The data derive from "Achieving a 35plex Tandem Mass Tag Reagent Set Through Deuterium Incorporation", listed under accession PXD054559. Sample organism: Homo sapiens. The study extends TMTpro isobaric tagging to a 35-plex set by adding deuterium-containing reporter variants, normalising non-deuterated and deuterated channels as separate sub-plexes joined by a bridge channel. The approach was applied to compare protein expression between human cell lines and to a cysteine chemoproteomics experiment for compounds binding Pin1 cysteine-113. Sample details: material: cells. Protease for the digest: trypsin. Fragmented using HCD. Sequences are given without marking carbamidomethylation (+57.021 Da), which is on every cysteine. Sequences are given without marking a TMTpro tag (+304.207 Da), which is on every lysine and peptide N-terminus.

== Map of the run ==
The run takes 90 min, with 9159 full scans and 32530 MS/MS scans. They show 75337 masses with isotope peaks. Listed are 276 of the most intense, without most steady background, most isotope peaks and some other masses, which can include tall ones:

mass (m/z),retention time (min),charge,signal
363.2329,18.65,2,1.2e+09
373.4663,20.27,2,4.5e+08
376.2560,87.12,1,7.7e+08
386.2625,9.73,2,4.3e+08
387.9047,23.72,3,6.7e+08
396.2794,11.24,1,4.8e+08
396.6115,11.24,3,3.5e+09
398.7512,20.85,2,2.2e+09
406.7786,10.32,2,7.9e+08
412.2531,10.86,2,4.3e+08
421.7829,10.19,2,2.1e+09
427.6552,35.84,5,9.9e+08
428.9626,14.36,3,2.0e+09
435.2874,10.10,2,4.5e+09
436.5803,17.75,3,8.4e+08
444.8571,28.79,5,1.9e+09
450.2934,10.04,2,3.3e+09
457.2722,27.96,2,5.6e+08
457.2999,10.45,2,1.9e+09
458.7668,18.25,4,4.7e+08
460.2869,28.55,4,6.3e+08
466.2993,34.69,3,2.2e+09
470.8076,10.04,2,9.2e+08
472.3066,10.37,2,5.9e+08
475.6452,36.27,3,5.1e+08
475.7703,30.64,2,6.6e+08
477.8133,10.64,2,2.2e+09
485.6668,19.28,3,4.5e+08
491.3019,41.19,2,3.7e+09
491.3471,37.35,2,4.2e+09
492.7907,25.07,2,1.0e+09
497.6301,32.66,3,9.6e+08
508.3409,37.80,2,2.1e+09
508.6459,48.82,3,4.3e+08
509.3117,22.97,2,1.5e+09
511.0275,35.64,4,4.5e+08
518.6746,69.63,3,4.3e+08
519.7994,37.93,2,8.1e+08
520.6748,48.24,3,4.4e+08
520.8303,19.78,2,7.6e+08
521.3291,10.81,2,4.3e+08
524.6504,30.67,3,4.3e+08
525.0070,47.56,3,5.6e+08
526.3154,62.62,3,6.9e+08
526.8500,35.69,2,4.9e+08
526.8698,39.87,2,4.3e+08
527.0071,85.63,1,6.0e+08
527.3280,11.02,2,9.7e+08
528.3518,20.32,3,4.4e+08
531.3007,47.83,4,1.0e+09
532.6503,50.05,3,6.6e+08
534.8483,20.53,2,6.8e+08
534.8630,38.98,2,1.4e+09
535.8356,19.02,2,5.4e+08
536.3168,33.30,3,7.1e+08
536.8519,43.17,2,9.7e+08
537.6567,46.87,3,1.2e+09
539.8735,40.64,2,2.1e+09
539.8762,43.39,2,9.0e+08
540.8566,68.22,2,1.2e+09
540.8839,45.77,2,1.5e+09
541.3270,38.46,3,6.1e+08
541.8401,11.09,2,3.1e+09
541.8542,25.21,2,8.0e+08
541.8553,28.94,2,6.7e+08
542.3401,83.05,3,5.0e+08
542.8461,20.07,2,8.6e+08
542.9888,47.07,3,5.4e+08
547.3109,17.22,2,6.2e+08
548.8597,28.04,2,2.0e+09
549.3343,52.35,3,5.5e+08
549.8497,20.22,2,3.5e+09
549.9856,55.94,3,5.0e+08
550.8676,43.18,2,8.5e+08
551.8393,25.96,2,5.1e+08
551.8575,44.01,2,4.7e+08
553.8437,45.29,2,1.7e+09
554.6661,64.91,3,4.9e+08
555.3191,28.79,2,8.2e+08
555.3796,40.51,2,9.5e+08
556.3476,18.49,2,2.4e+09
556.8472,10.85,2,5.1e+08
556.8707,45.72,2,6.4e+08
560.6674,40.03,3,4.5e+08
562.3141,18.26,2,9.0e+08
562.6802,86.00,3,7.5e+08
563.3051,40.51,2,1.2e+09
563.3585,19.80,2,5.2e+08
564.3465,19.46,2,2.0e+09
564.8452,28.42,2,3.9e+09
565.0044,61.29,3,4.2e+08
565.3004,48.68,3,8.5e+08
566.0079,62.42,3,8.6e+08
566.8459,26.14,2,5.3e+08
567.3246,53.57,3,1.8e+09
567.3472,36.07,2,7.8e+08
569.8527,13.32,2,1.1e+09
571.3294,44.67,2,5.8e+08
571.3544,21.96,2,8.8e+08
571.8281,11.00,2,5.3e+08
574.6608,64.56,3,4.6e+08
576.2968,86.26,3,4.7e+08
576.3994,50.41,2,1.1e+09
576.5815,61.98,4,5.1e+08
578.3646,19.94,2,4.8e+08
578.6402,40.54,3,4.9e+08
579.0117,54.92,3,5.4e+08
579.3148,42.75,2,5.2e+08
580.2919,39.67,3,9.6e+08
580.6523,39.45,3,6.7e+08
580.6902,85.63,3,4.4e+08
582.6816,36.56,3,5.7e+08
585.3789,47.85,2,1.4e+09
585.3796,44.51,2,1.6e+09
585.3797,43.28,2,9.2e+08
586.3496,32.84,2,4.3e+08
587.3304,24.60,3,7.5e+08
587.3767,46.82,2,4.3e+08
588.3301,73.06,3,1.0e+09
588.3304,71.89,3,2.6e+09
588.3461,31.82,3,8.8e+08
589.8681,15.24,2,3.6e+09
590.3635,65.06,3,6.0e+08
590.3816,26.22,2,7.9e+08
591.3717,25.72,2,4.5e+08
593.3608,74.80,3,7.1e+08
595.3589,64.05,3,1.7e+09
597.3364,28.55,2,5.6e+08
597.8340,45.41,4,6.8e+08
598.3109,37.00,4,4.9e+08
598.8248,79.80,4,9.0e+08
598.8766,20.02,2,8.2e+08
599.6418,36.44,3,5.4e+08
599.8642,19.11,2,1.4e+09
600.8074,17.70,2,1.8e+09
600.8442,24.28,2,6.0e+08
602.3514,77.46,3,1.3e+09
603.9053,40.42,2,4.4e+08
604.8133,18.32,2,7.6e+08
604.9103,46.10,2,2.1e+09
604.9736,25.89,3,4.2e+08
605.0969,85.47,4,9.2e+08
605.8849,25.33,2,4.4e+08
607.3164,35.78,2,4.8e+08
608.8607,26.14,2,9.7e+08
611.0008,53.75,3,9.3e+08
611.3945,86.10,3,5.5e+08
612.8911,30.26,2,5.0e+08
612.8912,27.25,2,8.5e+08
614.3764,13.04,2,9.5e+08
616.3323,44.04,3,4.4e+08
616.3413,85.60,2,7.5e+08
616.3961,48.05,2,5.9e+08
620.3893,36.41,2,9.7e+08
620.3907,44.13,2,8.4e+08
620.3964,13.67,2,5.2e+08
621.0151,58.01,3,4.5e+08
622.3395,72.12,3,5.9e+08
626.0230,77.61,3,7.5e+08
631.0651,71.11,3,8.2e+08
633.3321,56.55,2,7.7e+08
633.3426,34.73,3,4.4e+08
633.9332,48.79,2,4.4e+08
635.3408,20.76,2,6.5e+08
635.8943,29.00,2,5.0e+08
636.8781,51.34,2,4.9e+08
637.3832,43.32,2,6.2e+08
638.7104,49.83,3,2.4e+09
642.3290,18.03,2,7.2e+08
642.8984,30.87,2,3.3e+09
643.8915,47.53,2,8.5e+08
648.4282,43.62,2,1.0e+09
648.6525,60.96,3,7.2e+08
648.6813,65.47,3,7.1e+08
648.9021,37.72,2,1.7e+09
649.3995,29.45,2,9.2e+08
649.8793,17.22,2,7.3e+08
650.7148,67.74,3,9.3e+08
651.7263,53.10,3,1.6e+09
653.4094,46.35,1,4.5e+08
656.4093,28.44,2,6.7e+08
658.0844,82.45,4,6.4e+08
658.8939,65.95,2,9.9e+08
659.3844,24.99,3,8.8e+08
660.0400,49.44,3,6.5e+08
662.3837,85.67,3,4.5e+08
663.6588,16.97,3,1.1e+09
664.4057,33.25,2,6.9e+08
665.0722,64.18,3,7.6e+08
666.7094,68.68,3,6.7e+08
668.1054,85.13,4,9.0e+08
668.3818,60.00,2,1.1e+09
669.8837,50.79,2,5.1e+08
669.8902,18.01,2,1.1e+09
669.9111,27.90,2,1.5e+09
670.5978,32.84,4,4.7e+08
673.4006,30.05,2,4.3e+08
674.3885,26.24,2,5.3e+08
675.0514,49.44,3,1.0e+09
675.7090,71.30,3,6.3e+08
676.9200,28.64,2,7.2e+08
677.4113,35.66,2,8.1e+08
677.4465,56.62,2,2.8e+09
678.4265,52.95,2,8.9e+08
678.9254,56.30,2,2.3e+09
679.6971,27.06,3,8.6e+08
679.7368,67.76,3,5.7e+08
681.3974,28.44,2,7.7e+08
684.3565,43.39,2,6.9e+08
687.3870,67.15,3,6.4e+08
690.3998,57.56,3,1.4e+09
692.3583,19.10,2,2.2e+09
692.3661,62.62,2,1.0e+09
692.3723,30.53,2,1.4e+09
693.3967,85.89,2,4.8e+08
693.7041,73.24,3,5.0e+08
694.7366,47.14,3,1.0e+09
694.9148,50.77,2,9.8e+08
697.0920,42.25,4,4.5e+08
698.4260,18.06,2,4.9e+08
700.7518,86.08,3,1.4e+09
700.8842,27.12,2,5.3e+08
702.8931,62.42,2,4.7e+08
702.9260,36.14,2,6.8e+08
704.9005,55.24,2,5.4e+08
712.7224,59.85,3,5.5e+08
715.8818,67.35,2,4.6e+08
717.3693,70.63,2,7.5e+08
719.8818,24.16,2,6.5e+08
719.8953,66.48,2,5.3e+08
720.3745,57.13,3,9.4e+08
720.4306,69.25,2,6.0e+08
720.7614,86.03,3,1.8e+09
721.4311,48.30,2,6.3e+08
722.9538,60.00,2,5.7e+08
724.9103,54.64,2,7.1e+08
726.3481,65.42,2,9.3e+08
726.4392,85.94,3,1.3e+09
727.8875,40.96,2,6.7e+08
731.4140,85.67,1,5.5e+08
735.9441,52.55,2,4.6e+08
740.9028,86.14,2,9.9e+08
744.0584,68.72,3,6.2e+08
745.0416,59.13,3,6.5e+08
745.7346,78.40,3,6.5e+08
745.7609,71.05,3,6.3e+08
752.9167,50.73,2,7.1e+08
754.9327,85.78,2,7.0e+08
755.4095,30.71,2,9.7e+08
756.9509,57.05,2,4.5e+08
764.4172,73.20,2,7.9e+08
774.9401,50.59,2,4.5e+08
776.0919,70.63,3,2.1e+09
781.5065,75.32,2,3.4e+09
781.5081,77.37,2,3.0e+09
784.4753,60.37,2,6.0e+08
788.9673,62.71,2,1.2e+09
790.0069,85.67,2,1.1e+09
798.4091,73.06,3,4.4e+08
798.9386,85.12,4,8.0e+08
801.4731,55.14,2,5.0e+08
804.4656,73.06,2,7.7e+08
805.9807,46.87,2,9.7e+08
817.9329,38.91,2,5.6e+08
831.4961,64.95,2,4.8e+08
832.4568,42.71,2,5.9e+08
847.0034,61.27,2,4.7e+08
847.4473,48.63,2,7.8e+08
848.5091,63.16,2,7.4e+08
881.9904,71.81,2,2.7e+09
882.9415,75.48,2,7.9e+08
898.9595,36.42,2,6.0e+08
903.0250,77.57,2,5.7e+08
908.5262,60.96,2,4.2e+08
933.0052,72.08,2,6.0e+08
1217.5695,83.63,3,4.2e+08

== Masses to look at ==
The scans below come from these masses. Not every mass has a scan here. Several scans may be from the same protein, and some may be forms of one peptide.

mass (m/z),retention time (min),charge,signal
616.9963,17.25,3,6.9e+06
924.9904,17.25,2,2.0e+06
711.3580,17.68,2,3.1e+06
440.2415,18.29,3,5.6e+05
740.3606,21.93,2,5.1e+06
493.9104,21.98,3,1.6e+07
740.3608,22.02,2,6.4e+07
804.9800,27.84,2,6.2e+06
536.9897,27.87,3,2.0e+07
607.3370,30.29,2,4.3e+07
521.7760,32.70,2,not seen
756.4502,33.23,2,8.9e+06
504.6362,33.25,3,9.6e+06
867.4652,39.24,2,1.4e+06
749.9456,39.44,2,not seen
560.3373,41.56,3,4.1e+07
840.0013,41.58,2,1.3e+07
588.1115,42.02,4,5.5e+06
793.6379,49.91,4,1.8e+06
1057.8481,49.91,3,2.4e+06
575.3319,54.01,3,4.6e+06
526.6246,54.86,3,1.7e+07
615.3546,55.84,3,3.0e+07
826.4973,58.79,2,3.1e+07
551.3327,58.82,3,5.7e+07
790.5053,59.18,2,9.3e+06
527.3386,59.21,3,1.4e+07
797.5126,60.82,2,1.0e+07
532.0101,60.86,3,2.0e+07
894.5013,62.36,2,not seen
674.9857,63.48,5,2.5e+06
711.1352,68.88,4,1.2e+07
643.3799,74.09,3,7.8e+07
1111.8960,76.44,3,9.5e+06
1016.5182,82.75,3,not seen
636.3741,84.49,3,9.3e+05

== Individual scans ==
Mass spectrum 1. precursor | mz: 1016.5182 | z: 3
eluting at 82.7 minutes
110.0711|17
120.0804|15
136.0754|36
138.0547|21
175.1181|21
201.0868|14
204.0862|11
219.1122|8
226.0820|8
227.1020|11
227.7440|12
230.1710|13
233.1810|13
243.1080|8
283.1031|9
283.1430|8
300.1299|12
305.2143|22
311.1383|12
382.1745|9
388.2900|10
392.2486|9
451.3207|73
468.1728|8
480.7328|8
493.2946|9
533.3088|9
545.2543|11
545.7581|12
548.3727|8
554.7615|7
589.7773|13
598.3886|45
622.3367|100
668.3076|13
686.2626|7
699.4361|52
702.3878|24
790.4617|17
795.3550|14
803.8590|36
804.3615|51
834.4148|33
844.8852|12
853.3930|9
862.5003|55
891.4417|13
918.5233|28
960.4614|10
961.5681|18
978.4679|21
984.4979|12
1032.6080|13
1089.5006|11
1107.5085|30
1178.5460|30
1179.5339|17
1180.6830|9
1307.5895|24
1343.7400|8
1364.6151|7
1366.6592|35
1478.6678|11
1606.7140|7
Match: STEPDGSEAEGNQVYFAVYTFK
Reliability: 0.90
Peak identities: F immonium (120.0804); Y immonium (136.0754); int EA (201.0868); int FA (219.1122); int EP (227.1020); int NQ (243.1080); int YF-CO (283.1430); int GNQ (300.1299); whole tag (305.2143); int YF (311.1383); int YFA (382.1745); b1 (392.2486); y1 (451.3207); b2 (493.2946); y2 (598.3886); b3 (622.3367); y3 (699.4361); b5 (834.4148); y4 (862.5003); b6 (891.4417); b7-H2O (960.4614); y5 (961.5681); b7 (978.4679); y6 (1032.6080); b8-H2O (1089.5006); b8 (1107.5085); b9 (1178.5460); b10 (1307.5895); b11 (1364.6151); b12 (1478.6678); b13 (1606.7140)

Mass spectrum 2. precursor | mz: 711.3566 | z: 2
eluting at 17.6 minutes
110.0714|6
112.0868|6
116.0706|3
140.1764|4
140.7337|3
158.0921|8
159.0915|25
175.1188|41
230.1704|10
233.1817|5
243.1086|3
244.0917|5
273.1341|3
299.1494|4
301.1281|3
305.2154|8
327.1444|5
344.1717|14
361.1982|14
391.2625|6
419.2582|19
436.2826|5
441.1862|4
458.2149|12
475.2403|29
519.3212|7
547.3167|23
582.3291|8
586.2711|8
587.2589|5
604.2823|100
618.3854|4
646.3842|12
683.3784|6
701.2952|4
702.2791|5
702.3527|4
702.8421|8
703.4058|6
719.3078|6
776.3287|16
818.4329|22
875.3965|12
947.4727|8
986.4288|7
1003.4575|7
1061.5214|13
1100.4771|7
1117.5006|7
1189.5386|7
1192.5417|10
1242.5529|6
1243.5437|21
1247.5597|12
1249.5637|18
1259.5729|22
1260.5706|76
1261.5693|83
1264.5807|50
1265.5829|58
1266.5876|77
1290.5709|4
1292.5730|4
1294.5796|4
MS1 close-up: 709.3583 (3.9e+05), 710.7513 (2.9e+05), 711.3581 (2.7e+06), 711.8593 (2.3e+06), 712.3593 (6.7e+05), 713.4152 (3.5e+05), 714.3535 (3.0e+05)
Match: NQVGDENWR
Reliability: 0.99
Peak identities: R-NH3 immonium (112.0868); y1-NH3 (158.0921); W immonium (159.0915); y1 (175.1188); int EN (244.0917); int NW-CO (273.1341); int NW (301.1281); whole tag (305.2154); y2-NH3 (344.1717); y2 (361.1982); a1 (391.2625); b1 (419.2582); y3-NH3 (458.2149); y3 (475.2403); a2 (519.3212); b2 (547.3167); y4-H2O (586.2711); y4-NH3 (587.2589); y4 (604.2823); a3 (618.3854); b3 (646.3842); y5-H2O (701.2952); y5-NH3 (702.2791); p-H2O^2+ (702.3527); p-NH3^2+ (702.8421); b4 (703.4058); y5 (719.3078); y6 (776.3287); b5 (818.4329); y7 (875.3965); b6 (947.4727); y8-NH3 (986.4288); y8 (1003.4575); b7 (1061.5214)

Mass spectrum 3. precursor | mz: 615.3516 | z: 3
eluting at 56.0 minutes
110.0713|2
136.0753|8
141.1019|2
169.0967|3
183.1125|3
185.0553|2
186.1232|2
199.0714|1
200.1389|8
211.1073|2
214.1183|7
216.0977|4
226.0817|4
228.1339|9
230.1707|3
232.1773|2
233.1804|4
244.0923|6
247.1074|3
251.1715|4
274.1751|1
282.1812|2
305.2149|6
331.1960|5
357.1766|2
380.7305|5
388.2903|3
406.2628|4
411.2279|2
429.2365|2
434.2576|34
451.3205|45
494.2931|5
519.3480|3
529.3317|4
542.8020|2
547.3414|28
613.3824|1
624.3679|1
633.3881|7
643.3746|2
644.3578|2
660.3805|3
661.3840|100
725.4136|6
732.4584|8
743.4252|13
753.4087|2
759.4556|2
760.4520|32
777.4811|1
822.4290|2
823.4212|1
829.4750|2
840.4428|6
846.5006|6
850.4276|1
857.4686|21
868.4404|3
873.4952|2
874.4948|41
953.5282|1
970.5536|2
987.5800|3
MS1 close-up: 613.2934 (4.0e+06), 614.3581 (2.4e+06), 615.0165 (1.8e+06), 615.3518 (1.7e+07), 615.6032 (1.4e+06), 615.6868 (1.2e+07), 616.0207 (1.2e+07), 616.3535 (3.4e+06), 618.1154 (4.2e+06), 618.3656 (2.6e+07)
Match: EINVNINEYK
Reliability: 0.99
Peak identities: Y immonium (136.0753); int NV-CO (186.1232); int IN-CO (200.1389); int NV (214.1183); int NE-CO (216.0977); int NE-H2O (226.0817); int IN (228.1339); int NE (244.0923); whole tag (305.2149); int INE (357.1766); a1 (406.2628); y4^2+ (429.2365); b1 (434.2576); y1 (451.3205); a2 (519.3480); b2-H2O (529.3317); y6^2+ (542.8020); b2 (547.3414); a3 (633.3881); b3-H2O (643.3746); b3-NH3 (644.3578); b3 (661.3840); y3-H2O (725.4136); a4 (732.4584); y3 (743.4252); b4 (760.4520); y4-NH3 (840.4428); a5 (846.5006); y4 (857.4686); b5 (874.4948); y5-NH3 (953.5282); y5 (970.5536); b6 (987.5800)

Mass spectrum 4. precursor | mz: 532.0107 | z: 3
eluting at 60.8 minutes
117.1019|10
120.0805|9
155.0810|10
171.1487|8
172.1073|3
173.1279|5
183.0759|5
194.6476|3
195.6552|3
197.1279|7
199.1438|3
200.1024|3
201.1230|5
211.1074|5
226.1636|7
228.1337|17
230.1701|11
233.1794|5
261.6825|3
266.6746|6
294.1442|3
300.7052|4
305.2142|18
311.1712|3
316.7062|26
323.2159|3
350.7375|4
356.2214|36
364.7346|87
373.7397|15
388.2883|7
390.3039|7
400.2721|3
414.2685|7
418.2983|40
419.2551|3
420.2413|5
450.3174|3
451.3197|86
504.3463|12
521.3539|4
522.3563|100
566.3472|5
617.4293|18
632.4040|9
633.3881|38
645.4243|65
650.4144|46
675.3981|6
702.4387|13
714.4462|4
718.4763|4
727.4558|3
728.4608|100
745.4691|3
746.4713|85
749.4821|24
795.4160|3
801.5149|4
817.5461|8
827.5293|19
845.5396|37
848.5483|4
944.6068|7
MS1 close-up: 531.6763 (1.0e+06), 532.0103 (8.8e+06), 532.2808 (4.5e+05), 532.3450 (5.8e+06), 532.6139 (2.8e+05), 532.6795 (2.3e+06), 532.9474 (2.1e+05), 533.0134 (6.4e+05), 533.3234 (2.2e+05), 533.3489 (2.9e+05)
Match: LNITVVQAK
Reliability: 0.99
Peak identities: int VV-CO (171.1487); int QA-CO (172.1073); int TV-CO (173.1279); int VV (199.1438); int QA (200.1024); int TV (201.1230); y1^2+ (226.1636); int NI (228.1337); y2^2+ (261.6825); whole tag (305.2142); a1 (390.3039); b1 (418.2983); y1 (451.3197); a2 (504.3463); y2 (522.3563); a3 (617.4293); y3-H2O (632.4040); y3-NH3 (633.3881); b3 (645.4243); y3 (650.4144); a4 (718.4763); b4-H2O (728.4608); b4 (746.4713); y4 (749.4821); a5 (817.5461); b5-H2O (827.5293); b5 (845.5396); y5 (848.5483); b6 (944.6068)

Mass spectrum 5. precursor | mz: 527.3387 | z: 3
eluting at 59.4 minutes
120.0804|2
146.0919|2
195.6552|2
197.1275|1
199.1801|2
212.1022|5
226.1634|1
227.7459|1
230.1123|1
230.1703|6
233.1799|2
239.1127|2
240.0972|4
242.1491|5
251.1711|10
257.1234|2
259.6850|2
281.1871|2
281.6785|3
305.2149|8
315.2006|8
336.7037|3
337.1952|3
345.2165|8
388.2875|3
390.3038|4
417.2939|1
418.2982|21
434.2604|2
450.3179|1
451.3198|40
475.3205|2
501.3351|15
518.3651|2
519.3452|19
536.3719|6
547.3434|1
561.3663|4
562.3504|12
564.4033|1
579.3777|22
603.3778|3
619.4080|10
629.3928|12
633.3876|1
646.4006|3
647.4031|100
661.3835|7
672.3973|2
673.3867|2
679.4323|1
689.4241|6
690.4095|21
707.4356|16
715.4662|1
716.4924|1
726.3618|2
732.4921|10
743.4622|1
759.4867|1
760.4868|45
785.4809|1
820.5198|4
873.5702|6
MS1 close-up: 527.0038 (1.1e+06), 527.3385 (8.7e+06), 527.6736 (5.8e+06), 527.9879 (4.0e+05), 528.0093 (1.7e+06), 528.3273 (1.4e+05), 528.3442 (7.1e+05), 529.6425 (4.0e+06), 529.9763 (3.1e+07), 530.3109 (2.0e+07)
Match: LTQIIQQK
Reliability: 0.99
Peak identities: int TQ-H2O (212.1022); y1^2+ (226.1634); int TQ (230.1123); int QI (242.1491); int QQ (257.1234); y2-NH3^2+ (281.6785); whole tag (305.2149); a1 (390.3038); b1 (418.2982); y1 (451.3198); b2-H2O (501.3351); b2 (519.3452); y2-H2O (561.3663); y2-NH3 (562.3504); y2 (579.3777); a3 (619.4080); b3-H2O (629.3928); b3 (647.4031); y3-H2O (689.4241); y3-NH3 (690.4095); y3 (707.4356); a4 (732.4921); b4-NH3 (743.4622); b4 (760.4868); y4 (820.5198); b5 (873.5702)

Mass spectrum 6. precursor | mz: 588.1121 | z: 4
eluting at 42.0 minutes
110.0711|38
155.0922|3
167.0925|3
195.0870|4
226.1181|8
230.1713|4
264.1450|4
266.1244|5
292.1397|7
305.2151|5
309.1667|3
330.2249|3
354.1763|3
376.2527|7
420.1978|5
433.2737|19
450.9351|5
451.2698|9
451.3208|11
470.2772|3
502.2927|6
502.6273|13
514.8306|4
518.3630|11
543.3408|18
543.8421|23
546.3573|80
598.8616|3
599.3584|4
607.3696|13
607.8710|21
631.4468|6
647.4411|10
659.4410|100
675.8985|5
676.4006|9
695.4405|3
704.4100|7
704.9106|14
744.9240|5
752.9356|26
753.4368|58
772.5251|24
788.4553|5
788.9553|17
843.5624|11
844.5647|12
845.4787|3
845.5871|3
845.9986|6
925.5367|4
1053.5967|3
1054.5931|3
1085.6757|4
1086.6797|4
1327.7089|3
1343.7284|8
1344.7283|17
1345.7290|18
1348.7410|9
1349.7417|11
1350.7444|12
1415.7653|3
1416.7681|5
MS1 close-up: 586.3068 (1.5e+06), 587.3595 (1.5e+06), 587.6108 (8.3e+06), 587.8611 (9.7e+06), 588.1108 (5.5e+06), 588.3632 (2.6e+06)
Match: AGLLLAPGHQGPQRPVK selected as M+2
Reliability: 0.99
Peak identities: H immonium (110.0711); int GH-CO (167.0925); int GH (195.0870); int PQ (226.1181); int HQ (266.1244); int PGH (292.1397); whole tag (305.2151); b1 (376.2527); int PGHQ (420.1978); b2 (433.2737); y9^3+ (450.9351); y14^4+ (451.2698); y1 (451.3208); y11^3+ (502.2927); y11^3+ isotope (502.6273); y6^2+ (514.8306); a3 (518.3630); y7^2+ (543.3408); y7^2+ isotope (543.8421); b3 (546.3573); y8-NH3^2+ (598.8616); y8-NH3^2+ isotope (599.3584); y8^2+ (607.3696); y8^2+ isotope (607.8710); a4 (631.4468); y3 (647.4411); b4 (659.4410); y9^2+ (675.8985); y9^2+ isotope (676.4006); y10^2+ (704.4100); y10^2+ isotope (704.9106); y11^2+ (752.9356); y11^2+ isotope (753.4368); b5 (772.5251); y12^2+ (788.4553); y12^2+ isotope (788.9553); b6 (843.5624); b6 isotope (844.5647); y7 (1085.6757); y7 isotope (1086.6797)

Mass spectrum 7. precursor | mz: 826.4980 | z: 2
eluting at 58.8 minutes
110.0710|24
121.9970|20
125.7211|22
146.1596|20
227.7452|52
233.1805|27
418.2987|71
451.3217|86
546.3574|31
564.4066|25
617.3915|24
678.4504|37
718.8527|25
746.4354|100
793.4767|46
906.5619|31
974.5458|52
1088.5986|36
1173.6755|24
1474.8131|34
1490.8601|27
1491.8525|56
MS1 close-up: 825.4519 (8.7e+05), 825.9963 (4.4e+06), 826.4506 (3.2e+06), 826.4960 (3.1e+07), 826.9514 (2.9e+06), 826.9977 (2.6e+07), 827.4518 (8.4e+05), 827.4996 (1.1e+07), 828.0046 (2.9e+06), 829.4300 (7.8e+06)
Match: LQAEIDNIK
Reliability: 0.99
Peak identities: b1 (418.2987); y1 (451.3217); b2 (546.3574); y2 (564.4066); b3 (617.3915); y3 (678.4504); b4 (746.4354); y4 (793.4767); y5 (906.5619); b6 (974.5458); b7 (1088.5986)

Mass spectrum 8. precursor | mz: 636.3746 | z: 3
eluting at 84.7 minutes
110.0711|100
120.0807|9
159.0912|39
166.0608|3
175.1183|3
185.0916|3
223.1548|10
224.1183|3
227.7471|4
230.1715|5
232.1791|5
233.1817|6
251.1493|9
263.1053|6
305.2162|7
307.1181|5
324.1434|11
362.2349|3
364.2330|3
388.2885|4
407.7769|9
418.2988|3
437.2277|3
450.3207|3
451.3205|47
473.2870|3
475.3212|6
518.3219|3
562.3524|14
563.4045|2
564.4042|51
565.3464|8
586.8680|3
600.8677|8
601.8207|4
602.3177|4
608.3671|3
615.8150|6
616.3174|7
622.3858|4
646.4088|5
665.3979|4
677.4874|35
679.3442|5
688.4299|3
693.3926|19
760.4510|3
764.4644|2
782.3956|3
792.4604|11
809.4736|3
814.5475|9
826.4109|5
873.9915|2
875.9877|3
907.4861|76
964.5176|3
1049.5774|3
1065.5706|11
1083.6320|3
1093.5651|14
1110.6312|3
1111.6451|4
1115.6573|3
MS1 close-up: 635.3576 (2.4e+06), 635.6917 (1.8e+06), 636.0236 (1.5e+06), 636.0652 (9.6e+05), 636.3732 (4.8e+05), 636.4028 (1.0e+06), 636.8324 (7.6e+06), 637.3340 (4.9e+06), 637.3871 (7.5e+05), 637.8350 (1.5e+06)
Match: GLSMVDWHLIK
Reliability: 0.99
Peak identities: H immonium (110.0711); W immonium (159.0912); int HL-CO (223.1548); int HL (251.1493); whole tag (305.2162); int WH (324.1434); b1 (362.2349); int HLI (364.2330); y4^2+ (407.7769); int WHL (437.2277); y1 (451.3205); b2 (475.3212); b3 (562.3524); y2 (564.4042); b8^2+ (615.8150); b8^2+ isotope (616.3174); a4 (665.3979); y3 (677.4874); b4 (693.3926); a5 (764.4644); b5 (792.4604); y4 (814.5475); b6 (907.4861); a7 (1065.5706); b7 (1093.5651); y6 (1115.6573)

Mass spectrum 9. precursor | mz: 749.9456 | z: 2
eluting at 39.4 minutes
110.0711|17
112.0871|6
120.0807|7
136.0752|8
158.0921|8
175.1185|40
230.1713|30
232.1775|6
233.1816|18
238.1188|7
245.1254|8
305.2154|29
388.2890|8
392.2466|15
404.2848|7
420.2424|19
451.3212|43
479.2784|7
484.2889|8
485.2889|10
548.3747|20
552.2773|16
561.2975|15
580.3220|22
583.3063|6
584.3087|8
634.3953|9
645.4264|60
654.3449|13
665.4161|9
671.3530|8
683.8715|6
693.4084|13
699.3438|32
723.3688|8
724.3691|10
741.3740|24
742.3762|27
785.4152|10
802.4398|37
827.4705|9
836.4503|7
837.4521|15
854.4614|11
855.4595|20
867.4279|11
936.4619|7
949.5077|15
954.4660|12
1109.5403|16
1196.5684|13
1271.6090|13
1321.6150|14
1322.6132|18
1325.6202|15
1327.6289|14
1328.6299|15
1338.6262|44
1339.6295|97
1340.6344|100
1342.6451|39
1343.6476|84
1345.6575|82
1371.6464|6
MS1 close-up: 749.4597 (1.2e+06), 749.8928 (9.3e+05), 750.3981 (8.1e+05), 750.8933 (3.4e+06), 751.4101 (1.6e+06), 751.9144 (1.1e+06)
Match: DYASLPPK
Reliability: 0.90
Peak identities: Y immonium (136.0752); whole tag (305.2154); a1 (392.2466); b1 (420.2424); y1 (451.3212); y2 (548.3747); b2 (583.3063); y3 (645.4264); b3 (654.3449); b4-H2O (723.3688); b4 (741.3740); b5-H2O (836.4503); b5 (854.4614)
Likely interfering peptide: SCFPASLTASR/2 at m/z 750.89, with y1 (175.1185); b2 (552.2773); b3 (699.3438); y8 (802.4398); y9 (949.5077); b6 (954.4660); y10 (1109.5403)

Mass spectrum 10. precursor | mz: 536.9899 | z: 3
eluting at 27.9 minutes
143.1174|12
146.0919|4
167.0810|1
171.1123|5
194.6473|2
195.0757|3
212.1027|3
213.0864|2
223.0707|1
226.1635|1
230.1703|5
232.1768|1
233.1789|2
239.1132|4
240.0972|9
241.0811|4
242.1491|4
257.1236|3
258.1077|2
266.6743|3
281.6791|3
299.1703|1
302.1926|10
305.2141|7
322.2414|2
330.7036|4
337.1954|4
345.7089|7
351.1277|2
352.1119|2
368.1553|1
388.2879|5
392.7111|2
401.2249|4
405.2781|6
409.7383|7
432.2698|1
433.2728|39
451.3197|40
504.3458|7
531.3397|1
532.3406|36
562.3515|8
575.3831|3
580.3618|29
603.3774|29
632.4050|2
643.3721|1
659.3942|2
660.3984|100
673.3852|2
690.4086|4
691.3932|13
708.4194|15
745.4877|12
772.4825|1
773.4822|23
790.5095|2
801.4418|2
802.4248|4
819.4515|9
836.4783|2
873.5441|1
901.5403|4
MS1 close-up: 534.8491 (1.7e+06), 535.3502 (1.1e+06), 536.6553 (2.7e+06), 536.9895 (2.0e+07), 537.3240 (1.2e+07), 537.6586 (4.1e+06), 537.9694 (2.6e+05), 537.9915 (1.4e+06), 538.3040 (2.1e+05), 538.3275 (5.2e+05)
Match: QVAGLQQEK
Reliability: 0.99
Peak identities: int VA-CO (143.1174); int VA (171.1123); y1^2+ (226.1635); int QE-H2O (240.0972); int LQ (242.1491); int QQ (257.1236); int QE (258.1077); y2-H2O^2+ (281.6791); int GLQ (299.1703); whole tag (305.2141); y3-H2O^2+ (345.7089); a1 (405.2781); y4-H2O^2+ (409.7383); b1 (433.2728); y1 (451.3197); a2 (504.3458); b2 (532.3406); y2-H2O (562.3515); a3 (575.3831); y2 (580.3618); b3 (603.3774); a4 (632.4050); b4-NH3 (643.3721); b4 (660.3984); y3-H2O (690.4086); y3-NH3 (691.3932); y3 (708.4194); a5 (745.4877); b5 (773.4822); y4-NH3 (819.4515); y4 (836.4783); a6 (873.5441); b6 (901.5403)

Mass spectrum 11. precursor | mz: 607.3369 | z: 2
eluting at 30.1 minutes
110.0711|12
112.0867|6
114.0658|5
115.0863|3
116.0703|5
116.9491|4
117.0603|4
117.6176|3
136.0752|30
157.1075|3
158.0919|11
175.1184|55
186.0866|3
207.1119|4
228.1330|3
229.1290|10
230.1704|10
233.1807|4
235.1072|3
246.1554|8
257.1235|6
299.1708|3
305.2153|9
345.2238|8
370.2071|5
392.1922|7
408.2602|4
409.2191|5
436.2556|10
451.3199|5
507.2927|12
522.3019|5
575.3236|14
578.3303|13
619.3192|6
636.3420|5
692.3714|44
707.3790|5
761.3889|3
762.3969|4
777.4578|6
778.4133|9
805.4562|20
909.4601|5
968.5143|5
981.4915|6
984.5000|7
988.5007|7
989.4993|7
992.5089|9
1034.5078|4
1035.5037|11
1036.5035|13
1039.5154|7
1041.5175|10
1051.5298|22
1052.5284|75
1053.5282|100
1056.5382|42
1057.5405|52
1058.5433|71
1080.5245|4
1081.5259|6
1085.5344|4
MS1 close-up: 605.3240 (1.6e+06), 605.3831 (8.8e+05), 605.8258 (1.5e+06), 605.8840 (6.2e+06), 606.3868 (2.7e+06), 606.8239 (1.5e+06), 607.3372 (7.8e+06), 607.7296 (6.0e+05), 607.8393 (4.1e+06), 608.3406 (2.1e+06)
Match: MAANLYAR
Reliability: 0.99
Peak identities: R-NH3 immonium (112.0867); Y immonium (136.0752); y1-H2O (157.1075); y1-NH3 (158.0919); y1 (175.1184); y2-NH3 (229.1290); y2 (246.1554); int AAN (257.1235); int ANL (299.1708); whole tag (305.2153); int AANL (370.2071); y3-NH3 (392.1922); a1 (408.2602); y3 (409.2191); b1 (436.2556); b2 (507.2927); y4 (522.3019); b3 (578.3303); y5-NH3 (619.3192); y5 (636.3420); b4 (692.3714); y6 (707.3790); y7-NH3 (761.3889); a5 (777.4578); y7 (778.4133); b5 (805.4562); b6 (968.5143)

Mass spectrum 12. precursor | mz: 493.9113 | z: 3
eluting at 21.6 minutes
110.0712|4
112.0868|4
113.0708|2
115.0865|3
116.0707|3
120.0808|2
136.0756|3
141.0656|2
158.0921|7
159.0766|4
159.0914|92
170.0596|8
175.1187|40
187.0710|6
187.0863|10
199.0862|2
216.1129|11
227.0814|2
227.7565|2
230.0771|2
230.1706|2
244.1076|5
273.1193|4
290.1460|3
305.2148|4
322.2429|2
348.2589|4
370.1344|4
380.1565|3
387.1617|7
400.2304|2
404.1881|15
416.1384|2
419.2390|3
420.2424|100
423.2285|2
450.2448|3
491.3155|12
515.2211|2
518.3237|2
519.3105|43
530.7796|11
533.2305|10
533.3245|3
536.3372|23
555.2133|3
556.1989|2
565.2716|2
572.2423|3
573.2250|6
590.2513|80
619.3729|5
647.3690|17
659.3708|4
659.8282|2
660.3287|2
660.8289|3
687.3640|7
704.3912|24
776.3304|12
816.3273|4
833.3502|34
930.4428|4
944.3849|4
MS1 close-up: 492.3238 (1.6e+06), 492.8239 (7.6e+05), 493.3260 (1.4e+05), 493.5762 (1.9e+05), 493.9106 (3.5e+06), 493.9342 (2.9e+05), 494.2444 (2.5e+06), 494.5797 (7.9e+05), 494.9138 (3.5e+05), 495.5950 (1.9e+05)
Match: DVQGWGENDR
Reliability: 0.99
Peak identities: R-NH3 immonium (112.0868); y1-NH3 (158.0921); int GE-CO (159.0766); W immonium (159.0914); y1 (175.1187); int GE (187.0710); int GW-CO (216.1129); int ND (230.0771); int GW (244.1076); y2-NH3 (273.1193); y2 (290.1460); whole tag (305.2148); y6-NH3^2+ (380.1565); y3-NH3 (387.1617); y3 (404.1881); int GEND (416.1384); b1 (420.2424); a2 (491.3155); y4-H2O (515.2211); b2 (519.3105); y4 (533.2305); y5-H2O (572.2423); y5-NH3 (573.2250); y5 (590.2513); a3 (619.3729); b3 (647.3690); b4-NH3 (687.3640); b4 (704.3912); y6 (776.3304); y7-NH3 (816.3273); y7 (833.3502); y8-NH3 (944.3849)

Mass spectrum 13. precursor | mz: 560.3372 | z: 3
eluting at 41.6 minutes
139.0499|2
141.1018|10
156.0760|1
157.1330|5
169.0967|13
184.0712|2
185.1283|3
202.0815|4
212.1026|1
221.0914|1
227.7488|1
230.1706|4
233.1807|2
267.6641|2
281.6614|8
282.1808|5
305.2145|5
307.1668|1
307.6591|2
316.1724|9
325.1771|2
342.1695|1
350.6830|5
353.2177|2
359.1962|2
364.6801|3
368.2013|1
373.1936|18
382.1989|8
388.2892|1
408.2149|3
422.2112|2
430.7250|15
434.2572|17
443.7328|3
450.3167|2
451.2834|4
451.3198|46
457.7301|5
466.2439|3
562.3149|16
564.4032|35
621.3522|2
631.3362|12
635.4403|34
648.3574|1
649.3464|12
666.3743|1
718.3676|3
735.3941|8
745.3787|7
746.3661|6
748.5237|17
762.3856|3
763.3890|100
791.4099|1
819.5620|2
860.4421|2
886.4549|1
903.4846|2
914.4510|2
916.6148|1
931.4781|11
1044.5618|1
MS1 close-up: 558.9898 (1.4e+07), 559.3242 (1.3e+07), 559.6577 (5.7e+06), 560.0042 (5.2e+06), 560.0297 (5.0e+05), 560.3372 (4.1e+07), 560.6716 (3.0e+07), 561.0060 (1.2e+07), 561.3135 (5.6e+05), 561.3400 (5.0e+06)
Match: EQSNPALAIK
Reliability: 0.99
Peak identities: int PA-CO (141.1018); int AL-CO (157.1330); int PA (169.0967); int SN-H2O (184.0712); int AL (185.1283); int SN (202.0815); int NP (212.1026); int PAL (282.1808); whole tag (305.2145); int PALA (353.2177); b1 (434.2572); y1 (451.3198); b2 (562.3149); y2 (564.4032); a3 (621.3522); b3-H2O (631.3362); y3 (635.4403); b3 (649.3464); a4 (735.3941); b4-H2O (745.3787); b4-NH3 (746.3661); y4 (748.5237); b4 (763.3890); y5 (819.5620); b5 (860.4421); a6 (903.4846); b6-NH3 (914.4510); y6 (916.6148); b6 (931.4781); b7 (1044.5618)

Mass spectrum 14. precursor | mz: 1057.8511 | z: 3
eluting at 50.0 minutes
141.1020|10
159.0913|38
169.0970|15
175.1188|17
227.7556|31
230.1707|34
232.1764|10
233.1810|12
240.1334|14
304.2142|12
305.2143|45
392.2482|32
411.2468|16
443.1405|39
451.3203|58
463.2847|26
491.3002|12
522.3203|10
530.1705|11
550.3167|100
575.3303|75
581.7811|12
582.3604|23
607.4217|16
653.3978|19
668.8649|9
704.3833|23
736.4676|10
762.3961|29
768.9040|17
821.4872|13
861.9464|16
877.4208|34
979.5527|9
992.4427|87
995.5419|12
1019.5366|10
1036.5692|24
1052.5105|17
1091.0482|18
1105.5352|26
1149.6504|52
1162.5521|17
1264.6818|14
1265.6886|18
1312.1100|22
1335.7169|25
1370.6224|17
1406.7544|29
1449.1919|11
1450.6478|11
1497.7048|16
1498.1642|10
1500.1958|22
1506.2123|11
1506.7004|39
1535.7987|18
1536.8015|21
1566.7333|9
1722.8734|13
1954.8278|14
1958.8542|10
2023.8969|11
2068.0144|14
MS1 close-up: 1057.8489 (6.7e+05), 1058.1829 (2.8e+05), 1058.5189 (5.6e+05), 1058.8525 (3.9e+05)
Match: SASPDDDLGSSNWEAADLGNEERK
Reliability: 0.99
Peak identities: W immonium (159.0913); y2^2+ (304.2142); whole tag (305.2143); b1 (392.2482); int PDDD (443.1405); y1 (451.3203); b2 (463.2847); a3 (522.3203); b3 (550.3167); y7^2+ (575.3303); y2 (607.4217); y3 (736.4676); b5 (762.3961); b6 (877.4208); y5 (979.5527); b7 (992.4427); y6-NH3 (1019.5366); y6 (1036.5692); b8 (1105.5352); y7 (1149.6504); b9 (1162.5521); y8 (1264.6818); y8 isotope (1265.6886); y9 (1335.7169); y10 (1406.7544); b12 (1450.6478); y11 (1535.7987); y11 isotope (1536.8015)

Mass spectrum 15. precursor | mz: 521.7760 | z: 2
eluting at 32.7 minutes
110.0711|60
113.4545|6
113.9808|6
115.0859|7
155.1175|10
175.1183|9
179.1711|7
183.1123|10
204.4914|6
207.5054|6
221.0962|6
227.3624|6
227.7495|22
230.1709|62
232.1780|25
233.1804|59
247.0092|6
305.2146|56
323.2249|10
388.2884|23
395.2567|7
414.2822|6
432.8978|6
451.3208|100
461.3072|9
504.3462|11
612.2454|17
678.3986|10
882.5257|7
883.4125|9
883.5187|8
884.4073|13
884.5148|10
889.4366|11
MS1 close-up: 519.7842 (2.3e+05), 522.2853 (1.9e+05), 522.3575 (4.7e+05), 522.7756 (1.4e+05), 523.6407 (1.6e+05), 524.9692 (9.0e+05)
Match: no peptide assigned

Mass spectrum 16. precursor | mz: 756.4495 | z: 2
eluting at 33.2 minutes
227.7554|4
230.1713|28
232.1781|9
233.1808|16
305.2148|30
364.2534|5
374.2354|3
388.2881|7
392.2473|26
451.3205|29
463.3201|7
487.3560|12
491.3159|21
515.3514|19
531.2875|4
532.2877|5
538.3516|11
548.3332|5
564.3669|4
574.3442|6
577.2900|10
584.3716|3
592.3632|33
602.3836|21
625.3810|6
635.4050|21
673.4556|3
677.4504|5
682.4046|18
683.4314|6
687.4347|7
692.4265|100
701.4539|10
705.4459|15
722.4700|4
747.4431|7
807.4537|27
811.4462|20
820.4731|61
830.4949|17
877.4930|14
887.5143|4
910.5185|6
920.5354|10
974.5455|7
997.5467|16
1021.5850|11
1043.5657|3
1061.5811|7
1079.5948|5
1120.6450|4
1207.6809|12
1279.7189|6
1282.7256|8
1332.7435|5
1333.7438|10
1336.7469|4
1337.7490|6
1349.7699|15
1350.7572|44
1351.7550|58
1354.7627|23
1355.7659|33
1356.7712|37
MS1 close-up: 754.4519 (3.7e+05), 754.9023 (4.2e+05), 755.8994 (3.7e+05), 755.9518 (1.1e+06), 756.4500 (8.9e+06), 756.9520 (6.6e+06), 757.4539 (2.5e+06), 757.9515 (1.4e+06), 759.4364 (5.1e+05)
Match: PISVEGSSK
Reliability: 0.99
Peak identities: whole tag (305.2148); y1 (451.3205); a2 (487.3560); b2 (515.3514); y2 (538.3516); b3-H2O (584.3716); b3 (602.3836); y3 (625.3810); a4 (673.4556); y4 (682.4046); b4 (701.4539); p-H2O^2+ (747.4431); y5 (811.4462); b5 (830.4949); b6 (887.5143); y6 (910.5185); b7 (974.5455); y7 (997.5467); b8-H2O (1043.5657); b8 (1061.5811)

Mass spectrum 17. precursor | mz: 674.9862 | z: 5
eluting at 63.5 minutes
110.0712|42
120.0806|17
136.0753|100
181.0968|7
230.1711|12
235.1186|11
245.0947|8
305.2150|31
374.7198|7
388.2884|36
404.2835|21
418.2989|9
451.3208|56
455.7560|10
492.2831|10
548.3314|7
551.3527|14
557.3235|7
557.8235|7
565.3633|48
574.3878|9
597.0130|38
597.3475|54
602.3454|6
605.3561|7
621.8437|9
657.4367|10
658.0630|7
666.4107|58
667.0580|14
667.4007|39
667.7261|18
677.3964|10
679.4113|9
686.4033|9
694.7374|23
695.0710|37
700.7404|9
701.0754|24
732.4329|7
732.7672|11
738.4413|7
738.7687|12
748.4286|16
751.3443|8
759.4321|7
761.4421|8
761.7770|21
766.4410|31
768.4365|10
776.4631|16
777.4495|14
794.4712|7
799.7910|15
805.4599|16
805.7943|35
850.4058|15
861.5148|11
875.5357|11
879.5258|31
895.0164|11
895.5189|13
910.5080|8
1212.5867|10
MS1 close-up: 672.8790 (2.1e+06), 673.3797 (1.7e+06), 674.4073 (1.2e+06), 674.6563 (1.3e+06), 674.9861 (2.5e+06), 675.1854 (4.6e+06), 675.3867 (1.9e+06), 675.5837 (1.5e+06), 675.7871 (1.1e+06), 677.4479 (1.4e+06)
Match: VFQSLPHENKPLTLSNYQTNK
Reliability: 0.99
Peak identities: H immonium (110.0712); F immonium (120.0806); Y immonium (136.0753); int PH (235.1186); whole tag (305.2150); b1 (404.2835); y1 (451.3208); y2-NH3 (548.3314); b2 (551.3527); b7^2+ (557.3235); b7^2+ isotope (557.8235); y2 (565.3633); b10^3+ (597.0130); b10^3+ isotope (597.3475); b8^2+ (621.8437); y3 (666.4107); b12^3+ (667.0580); b3 (679.4113); b13^3+ (700.7404); b14^3+ (738.4413); b4-H2O (748.4286); b4 (766.4410); y4-H2O (776.4631); y4-NH3 (777.4495); y4 (794.4712); b16^3+ (805.4599); b16^3+ isotope (805.7943); b5-H2O (861.5148); b5 (879.5258); b10^2+ (895.0164); b10^2+ isotope (895.5189); int PHENK (910.5080)

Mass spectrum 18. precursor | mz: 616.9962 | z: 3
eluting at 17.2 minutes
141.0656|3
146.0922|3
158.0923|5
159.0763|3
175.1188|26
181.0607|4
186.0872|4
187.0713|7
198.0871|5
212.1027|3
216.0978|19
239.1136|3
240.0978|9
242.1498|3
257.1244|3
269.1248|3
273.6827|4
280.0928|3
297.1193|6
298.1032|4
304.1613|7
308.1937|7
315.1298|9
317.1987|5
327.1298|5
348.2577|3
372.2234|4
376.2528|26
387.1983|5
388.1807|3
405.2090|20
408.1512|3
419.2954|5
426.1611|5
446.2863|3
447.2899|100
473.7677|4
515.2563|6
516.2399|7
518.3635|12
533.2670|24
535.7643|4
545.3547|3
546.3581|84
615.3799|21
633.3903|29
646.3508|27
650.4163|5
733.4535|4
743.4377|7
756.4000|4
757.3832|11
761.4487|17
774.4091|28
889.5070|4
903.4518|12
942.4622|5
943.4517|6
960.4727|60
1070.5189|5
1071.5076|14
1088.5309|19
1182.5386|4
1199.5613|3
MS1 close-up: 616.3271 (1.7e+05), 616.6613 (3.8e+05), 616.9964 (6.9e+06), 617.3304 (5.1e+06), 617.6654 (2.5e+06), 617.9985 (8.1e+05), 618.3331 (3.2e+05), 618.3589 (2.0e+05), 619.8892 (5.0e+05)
Match: AAVSQQGEQLQTER
Reliability: 0.99
Peak identities: y1-NH3 (158.0923); int GE-CO (159.0763); y1 (175.1188); int QG (186.0872); int GE (187.0713); int SQ-H2O (198.0871); int SQ (216.0978); int QL (242.1498); int QQ (257.1244); int QGE-H2O (297.1193); y2 (304.1613); int QGE (315.1298); a1 (348.2577); b1 (376.2528); y3-H2O (387.1983); y3-NH3 (388.1807); y3 (405.2090); a2 (419.2954); b2 (447.2899); y4-H2O (515.2563); y4-NH3 (516.2399); a3 (518.3635); y4 (533.2670); y9-H2O^2+ (535.7643); b3 (546.3581); b4-H2O (615.3799); b4 (633.3903); y5 (646.3508); a5 (733.4535); b5-H2O (743.4377); y6-H2O (756.4000); y6-NH3 (757.3832); b5 (761.4487); y6 (774.4091); b6 (889.5070); y7 (903.4518); y8-H2O (942.4622); y8-NH3 (943.4517); y8 (960.4727); y9-H2O (1070.5189); y9-NH3 (1071.5076); y9 (1088.5309); y10-NH3 (1199.5613)

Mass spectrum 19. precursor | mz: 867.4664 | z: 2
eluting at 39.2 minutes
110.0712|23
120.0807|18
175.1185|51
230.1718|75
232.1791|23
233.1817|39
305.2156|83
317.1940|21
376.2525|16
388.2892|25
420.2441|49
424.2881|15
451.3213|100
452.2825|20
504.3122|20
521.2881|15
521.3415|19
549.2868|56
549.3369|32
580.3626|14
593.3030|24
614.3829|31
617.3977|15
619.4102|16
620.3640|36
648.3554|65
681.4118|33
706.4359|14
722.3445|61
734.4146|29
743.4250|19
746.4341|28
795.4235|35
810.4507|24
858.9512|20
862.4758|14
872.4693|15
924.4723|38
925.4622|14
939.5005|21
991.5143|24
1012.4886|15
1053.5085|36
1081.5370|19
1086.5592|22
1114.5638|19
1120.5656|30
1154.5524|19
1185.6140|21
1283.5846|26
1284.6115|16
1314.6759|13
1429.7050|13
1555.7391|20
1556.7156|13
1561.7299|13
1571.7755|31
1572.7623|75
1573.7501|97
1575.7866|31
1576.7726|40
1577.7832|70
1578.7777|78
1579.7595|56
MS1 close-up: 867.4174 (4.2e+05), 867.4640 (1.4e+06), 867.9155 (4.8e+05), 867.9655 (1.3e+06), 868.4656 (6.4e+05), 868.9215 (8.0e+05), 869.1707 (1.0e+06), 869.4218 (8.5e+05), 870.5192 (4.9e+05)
Match: DEVFEETEK
Reliability: 0.90
Peak identities: F immonium (120.0807); whole tag (305.2156); b1 (420.2441); y1 (451.3213); a2 (521.2881); b2 (549.2868); y2 (580.3626); a3 (620.3640); b3 (648.3554); y3 (681.4118); b4 (795.4235); y4 (810.4507); p-NH3^2+ (858.9512); b5 (924.4723); y5 (939.5005); b6 (1053.5085); y6 (1086.5592); b7 (1154.5524); y7 (1185.6140); b8 (1283.5846); y8 (1314.6759)

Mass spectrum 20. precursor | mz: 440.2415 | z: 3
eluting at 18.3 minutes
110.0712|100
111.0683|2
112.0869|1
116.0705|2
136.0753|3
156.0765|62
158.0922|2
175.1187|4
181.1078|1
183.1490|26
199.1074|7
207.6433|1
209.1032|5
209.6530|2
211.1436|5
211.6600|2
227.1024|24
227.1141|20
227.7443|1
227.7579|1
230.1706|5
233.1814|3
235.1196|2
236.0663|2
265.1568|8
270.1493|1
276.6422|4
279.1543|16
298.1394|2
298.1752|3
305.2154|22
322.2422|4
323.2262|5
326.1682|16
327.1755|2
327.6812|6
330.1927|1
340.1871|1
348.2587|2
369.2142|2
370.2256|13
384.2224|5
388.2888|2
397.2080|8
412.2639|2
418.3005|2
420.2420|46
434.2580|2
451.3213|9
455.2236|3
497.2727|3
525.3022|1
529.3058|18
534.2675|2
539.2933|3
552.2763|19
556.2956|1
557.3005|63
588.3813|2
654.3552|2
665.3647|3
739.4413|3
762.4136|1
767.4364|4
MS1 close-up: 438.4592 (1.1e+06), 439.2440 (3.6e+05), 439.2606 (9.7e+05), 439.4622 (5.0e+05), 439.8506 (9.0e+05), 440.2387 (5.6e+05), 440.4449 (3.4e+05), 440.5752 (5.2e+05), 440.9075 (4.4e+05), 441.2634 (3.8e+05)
Match: DHPLPEVAH
Reliability: 0.99
Peak identities: H immonium (110.0712); y1 (156.0765); int PL-CO (183.1490); int PE-CO (199.1074); y2-H2O (209.1032); int PL (211.1436); int PE (227.1024); y2 (227.1141); int HP (235.1196); b2-H2O^2+ (270.1493); y5^2+ (276.6422); b2^2+ (279.1543); whole tag (305.2154); b3^2+ (327.6812); int LPE (340.1871); b4^2+ (384.2224); int PEVA (397.2080); b1 (420.2420); y4 (455.2236); b6^2+ (497.2727); a2 (529.3058); y5-H2O (534.2675); b2-H2O (539.2933); y5 (552.2763); b2 (557.3005); b3 (654.3552); y6 (665.3647); a4 (739.4413); y7 (762.4136); b4 (767.4364)

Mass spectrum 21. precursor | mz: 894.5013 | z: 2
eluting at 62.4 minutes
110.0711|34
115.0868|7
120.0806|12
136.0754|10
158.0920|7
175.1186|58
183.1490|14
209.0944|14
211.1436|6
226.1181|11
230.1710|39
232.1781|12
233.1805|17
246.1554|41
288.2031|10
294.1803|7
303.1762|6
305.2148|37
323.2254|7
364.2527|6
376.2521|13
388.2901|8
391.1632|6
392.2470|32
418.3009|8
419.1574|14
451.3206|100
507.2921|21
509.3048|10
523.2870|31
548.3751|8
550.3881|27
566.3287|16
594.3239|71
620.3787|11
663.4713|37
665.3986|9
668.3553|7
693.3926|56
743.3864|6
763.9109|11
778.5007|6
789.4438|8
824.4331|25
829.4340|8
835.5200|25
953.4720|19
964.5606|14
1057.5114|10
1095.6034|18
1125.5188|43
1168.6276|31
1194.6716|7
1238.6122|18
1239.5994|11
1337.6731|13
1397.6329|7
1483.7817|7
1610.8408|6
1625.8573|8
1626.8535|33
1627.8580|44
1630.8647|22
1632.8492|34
Match: SMAVMEGDLVK
Reliability: 0.99
Peak identities: whole tag (305.2148); a1 (364.2527); b1 (392.2470); y1 (451.3206); b2 (523.2870); y2 (550.3881); a3 (566.3287); b3 (594.3239); y3 (663.4713); a4 (665.3986); b4 (693.3926); y4 (778.5007); b5 (824.4331); y5 (835.5200); b6 (953.4720); y6 (964.5606); y7 (1095.6034); b8 (1125.5188); y8 (1194.6716); b9 (1238.6122); b10 (1337.6731)

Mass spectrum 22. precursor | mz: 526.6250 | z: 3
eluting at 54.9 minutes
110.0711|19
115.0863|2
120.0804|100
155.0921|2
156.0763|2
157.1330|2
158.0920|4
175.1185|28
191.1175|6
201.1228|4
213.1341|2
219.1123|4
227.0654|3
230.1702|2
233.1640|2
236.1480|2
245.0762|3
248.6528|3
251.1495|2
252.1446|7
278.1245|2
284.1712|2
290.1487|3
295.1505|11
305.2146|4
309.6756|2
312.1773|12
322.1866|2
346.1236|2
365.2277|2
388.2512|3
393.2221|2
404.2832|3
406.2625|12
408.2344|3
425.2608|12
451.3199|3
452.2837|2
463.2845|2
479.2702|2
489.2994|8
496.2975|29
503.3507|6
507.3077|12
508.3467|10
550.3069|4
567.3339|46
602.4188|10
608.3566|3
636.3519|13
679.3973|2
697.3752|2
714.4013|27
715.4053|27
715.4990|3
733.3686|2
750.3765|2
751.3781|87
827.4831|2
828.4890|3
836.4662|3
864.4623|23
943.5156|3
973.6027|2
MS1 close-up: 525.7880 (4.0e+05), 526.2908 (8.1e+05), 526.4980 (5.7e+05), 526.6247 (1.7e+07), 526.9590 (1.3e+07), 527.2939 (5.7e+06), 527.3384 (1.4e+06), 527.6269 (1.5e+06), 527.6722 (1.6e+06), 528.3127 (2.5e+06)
Match: TTEDLFAAIHR
Reliability: 0.99
Peak identities: H immonium (110.0711); F immonium (120.0804); y1-NH3 (158.0920); y1 (175.1185); int FA-CO (191.1175); y3^2+ (213.1341); int FA (219.1123); int ED-H2O (227.0654); int ED (245.0762); y4^2+ (248.6528); int IH (251.1495); y5^2+ (284.1712); int FAA (290.1487); y2-NH3 (295.1505); whole tag (305.2146); y2 (312.1773); int AIH (322.1866); int TED (346.1236); int AAIH (393.2221); b1 (406.2625); y3-NH3 (408.2344); y3 (425.2608); y4-NH3 (479.2702); b2-H2O (489.2994); y4 (496.2975); b2 (507.3077); y5-NH3 (550.3069); y5 (567.3339); a3 (608.3566); b3 (636.3519); y6-NH3 (697.3752); y6 (714.4013); b4-H2O (733.3686); b4 (751.3781); y7 (827.4831); a5 (836.4662); b5 (864.4623)

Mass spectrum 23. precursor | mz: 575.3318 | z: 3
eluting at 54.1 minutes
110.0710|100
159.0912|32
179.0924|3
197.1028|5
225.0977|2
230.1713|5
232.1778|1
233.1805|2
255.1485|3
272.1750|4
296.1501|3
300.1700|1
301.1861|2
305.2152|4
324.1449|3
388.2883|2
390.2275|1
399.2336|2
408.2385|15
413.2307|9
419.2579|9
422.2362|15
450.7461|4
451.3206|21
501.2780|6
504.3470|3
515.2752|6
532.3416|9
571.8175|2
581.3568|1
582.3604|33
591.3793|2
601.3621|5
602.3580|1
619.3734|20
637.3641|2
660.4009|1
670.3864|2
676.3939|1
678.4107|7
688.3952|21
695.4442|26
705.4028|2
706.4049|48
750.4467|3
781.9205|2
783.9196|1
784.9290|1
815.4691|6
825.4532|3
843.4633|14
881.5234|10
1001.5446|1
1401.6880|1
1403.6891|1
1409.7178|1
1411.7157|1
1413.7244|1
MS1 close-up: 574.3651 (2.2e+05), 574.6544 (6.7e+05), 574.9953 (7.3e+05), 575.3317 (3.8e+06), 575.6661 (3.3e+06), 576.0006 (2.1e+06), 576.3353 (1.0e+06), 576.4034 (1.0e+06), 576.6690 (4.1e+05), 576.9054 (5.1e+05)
Match: NLSSHWLMK
Reliability: 0.99
Peak identities: H immonium (110.0710); W immonium (159.0912); int SH-CO (197.1028); int SH (225.0977); int WL-CO (272.1750); int HW-CO (296.1501); int WL (300.1700); whole tag (305.2152); int HW (324.1449); b5-H2O^2+ (413.2307); b1 (419.2579); b5^2+ (422.2362); y1 (451.3206); y5-NH3^2+ (501.2780); a2 (504.3470); b6^2+ (515.2752); b2 (532.3416); b7^2+ (571.8175); y2 (582.3604); a3 (591.3793); b3-H2O (601.3621); b3 (619.3734); a4 (678.4107); b4-H2O (688.3952); y3 (695.4442); b4 (706.4049); a5 (815.4691); b5-H2O (825.4532); b5 (843.4633); y4 (881.5234)

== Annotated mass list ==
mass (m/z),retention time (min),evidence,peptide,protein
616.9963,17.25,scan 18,AAVSQQGEQLQTER,FYCO1
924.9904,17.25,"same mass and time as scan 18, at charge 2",AAVSQQGEQLQTER,FYCO1
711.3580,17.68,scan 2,NQVGDENWR,TNPO1
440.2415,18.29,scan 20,DHPLPEVAH,COX4I1
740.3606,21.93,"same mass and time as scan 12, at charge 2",DVQGWGENDR,PPP1CA (or a close relative)
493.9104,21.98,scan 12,DVQGWGENDR,PPP1CA (or a close relative)
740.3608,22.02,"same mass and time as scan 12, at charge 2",DVQGWGENDR,PPP1CA (or a close relative)
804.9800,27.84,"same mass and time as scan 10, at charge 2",QVAGLQQEK,FYCO1
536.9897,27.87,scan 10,QVAGLQQEK,FYCO1
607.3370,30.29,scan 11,MAANLYAR,COPB1
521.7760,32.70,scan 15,unlabelled,-
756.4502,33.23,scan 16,PISVEGSSK,CACYBP
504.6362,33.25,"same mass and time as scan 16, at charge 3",PISVEGSSK,CACYBP
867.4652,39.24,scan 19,DEVFEETEK,DNMBP
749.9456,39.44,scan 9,DYASLPPK,DNMBP
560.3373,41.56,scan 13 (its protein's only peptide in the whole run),EQSNPALAIK,CDK7 (rests on one peptide)
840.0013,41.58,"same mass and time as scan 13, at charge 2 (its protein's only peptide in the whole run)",EQSNPALAIK,CDK7 (rests on one peptide)
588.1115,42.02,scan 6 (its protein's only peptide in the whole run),AGLLLAPGHQGPQRPVK selected as M+2,NOA1 (rests on one peptide)
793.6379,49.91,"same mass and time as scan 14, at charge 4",SASPDDDLGSSNWEAADLGNEERK,SMAP
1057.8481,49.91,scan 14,SASPDDDLGSSNWEAADLGNEERK,SMAP
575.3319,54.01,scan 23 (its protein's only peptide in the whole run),NLSSHWLMK,THYN1 (rests on one peptide)
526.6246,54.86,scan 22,TTEDLFAAIHR,NHSL1
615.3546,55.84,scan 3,EINVNINEYK,DNMBP
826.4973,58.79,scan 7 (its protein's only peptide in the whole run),LQAEIDNIK,KRT7 (or a close relative) (rests on one peptide)
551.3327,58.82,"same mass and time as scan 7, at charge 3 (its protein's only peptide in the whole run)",LQAEIDNIK,KRT7 (or a close relative) (rests on one peptide)
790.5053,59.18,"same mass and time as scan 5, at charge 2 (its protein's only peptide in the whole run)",LTQIIQQK,TRIP11 (rests on one peptide)
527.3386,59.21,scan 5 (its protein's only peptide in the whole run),LTQIIQQK,TRIP11 (rests on one peptide)
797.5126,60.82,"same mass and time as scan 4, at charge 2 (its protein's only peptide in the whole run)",LNITVVQAK,TOLLIP (rests on one peptide)
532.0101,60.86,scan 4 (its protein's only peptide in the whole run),LNITVVQAK,TOLLIP (rests on one peptide)
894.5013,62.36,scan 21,SMAVMEGDLVK,ARHGAP17
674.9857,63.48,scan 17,VFQSLPHENKPLTLSNYQTNK,CSTB
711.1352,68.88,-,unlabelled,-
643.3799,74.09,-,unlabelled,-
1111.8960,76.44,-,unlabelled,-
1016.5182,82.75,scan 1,STEPDGSEAEGNQVYFAVYTFK,DNMBP
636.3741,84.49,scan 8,GLSMVDWHLIK,COX15

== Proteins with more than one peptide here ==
- Scans 1, 3, 9 and 19: 4 peptides of Dynamin-binding protein (DNMBP, Q6XZF7). These scans cover residues 455-462, 959-968, 1020-1028 and 1504-1525 of its 1577 residues.
- Scans 10 and 18: 2 peptides of FYVE and coiled-coil domain-containing protein 1 (FYCO1, Q9BQS8). These scans cover residues 265-278 and 950-958 of its 1478 residues.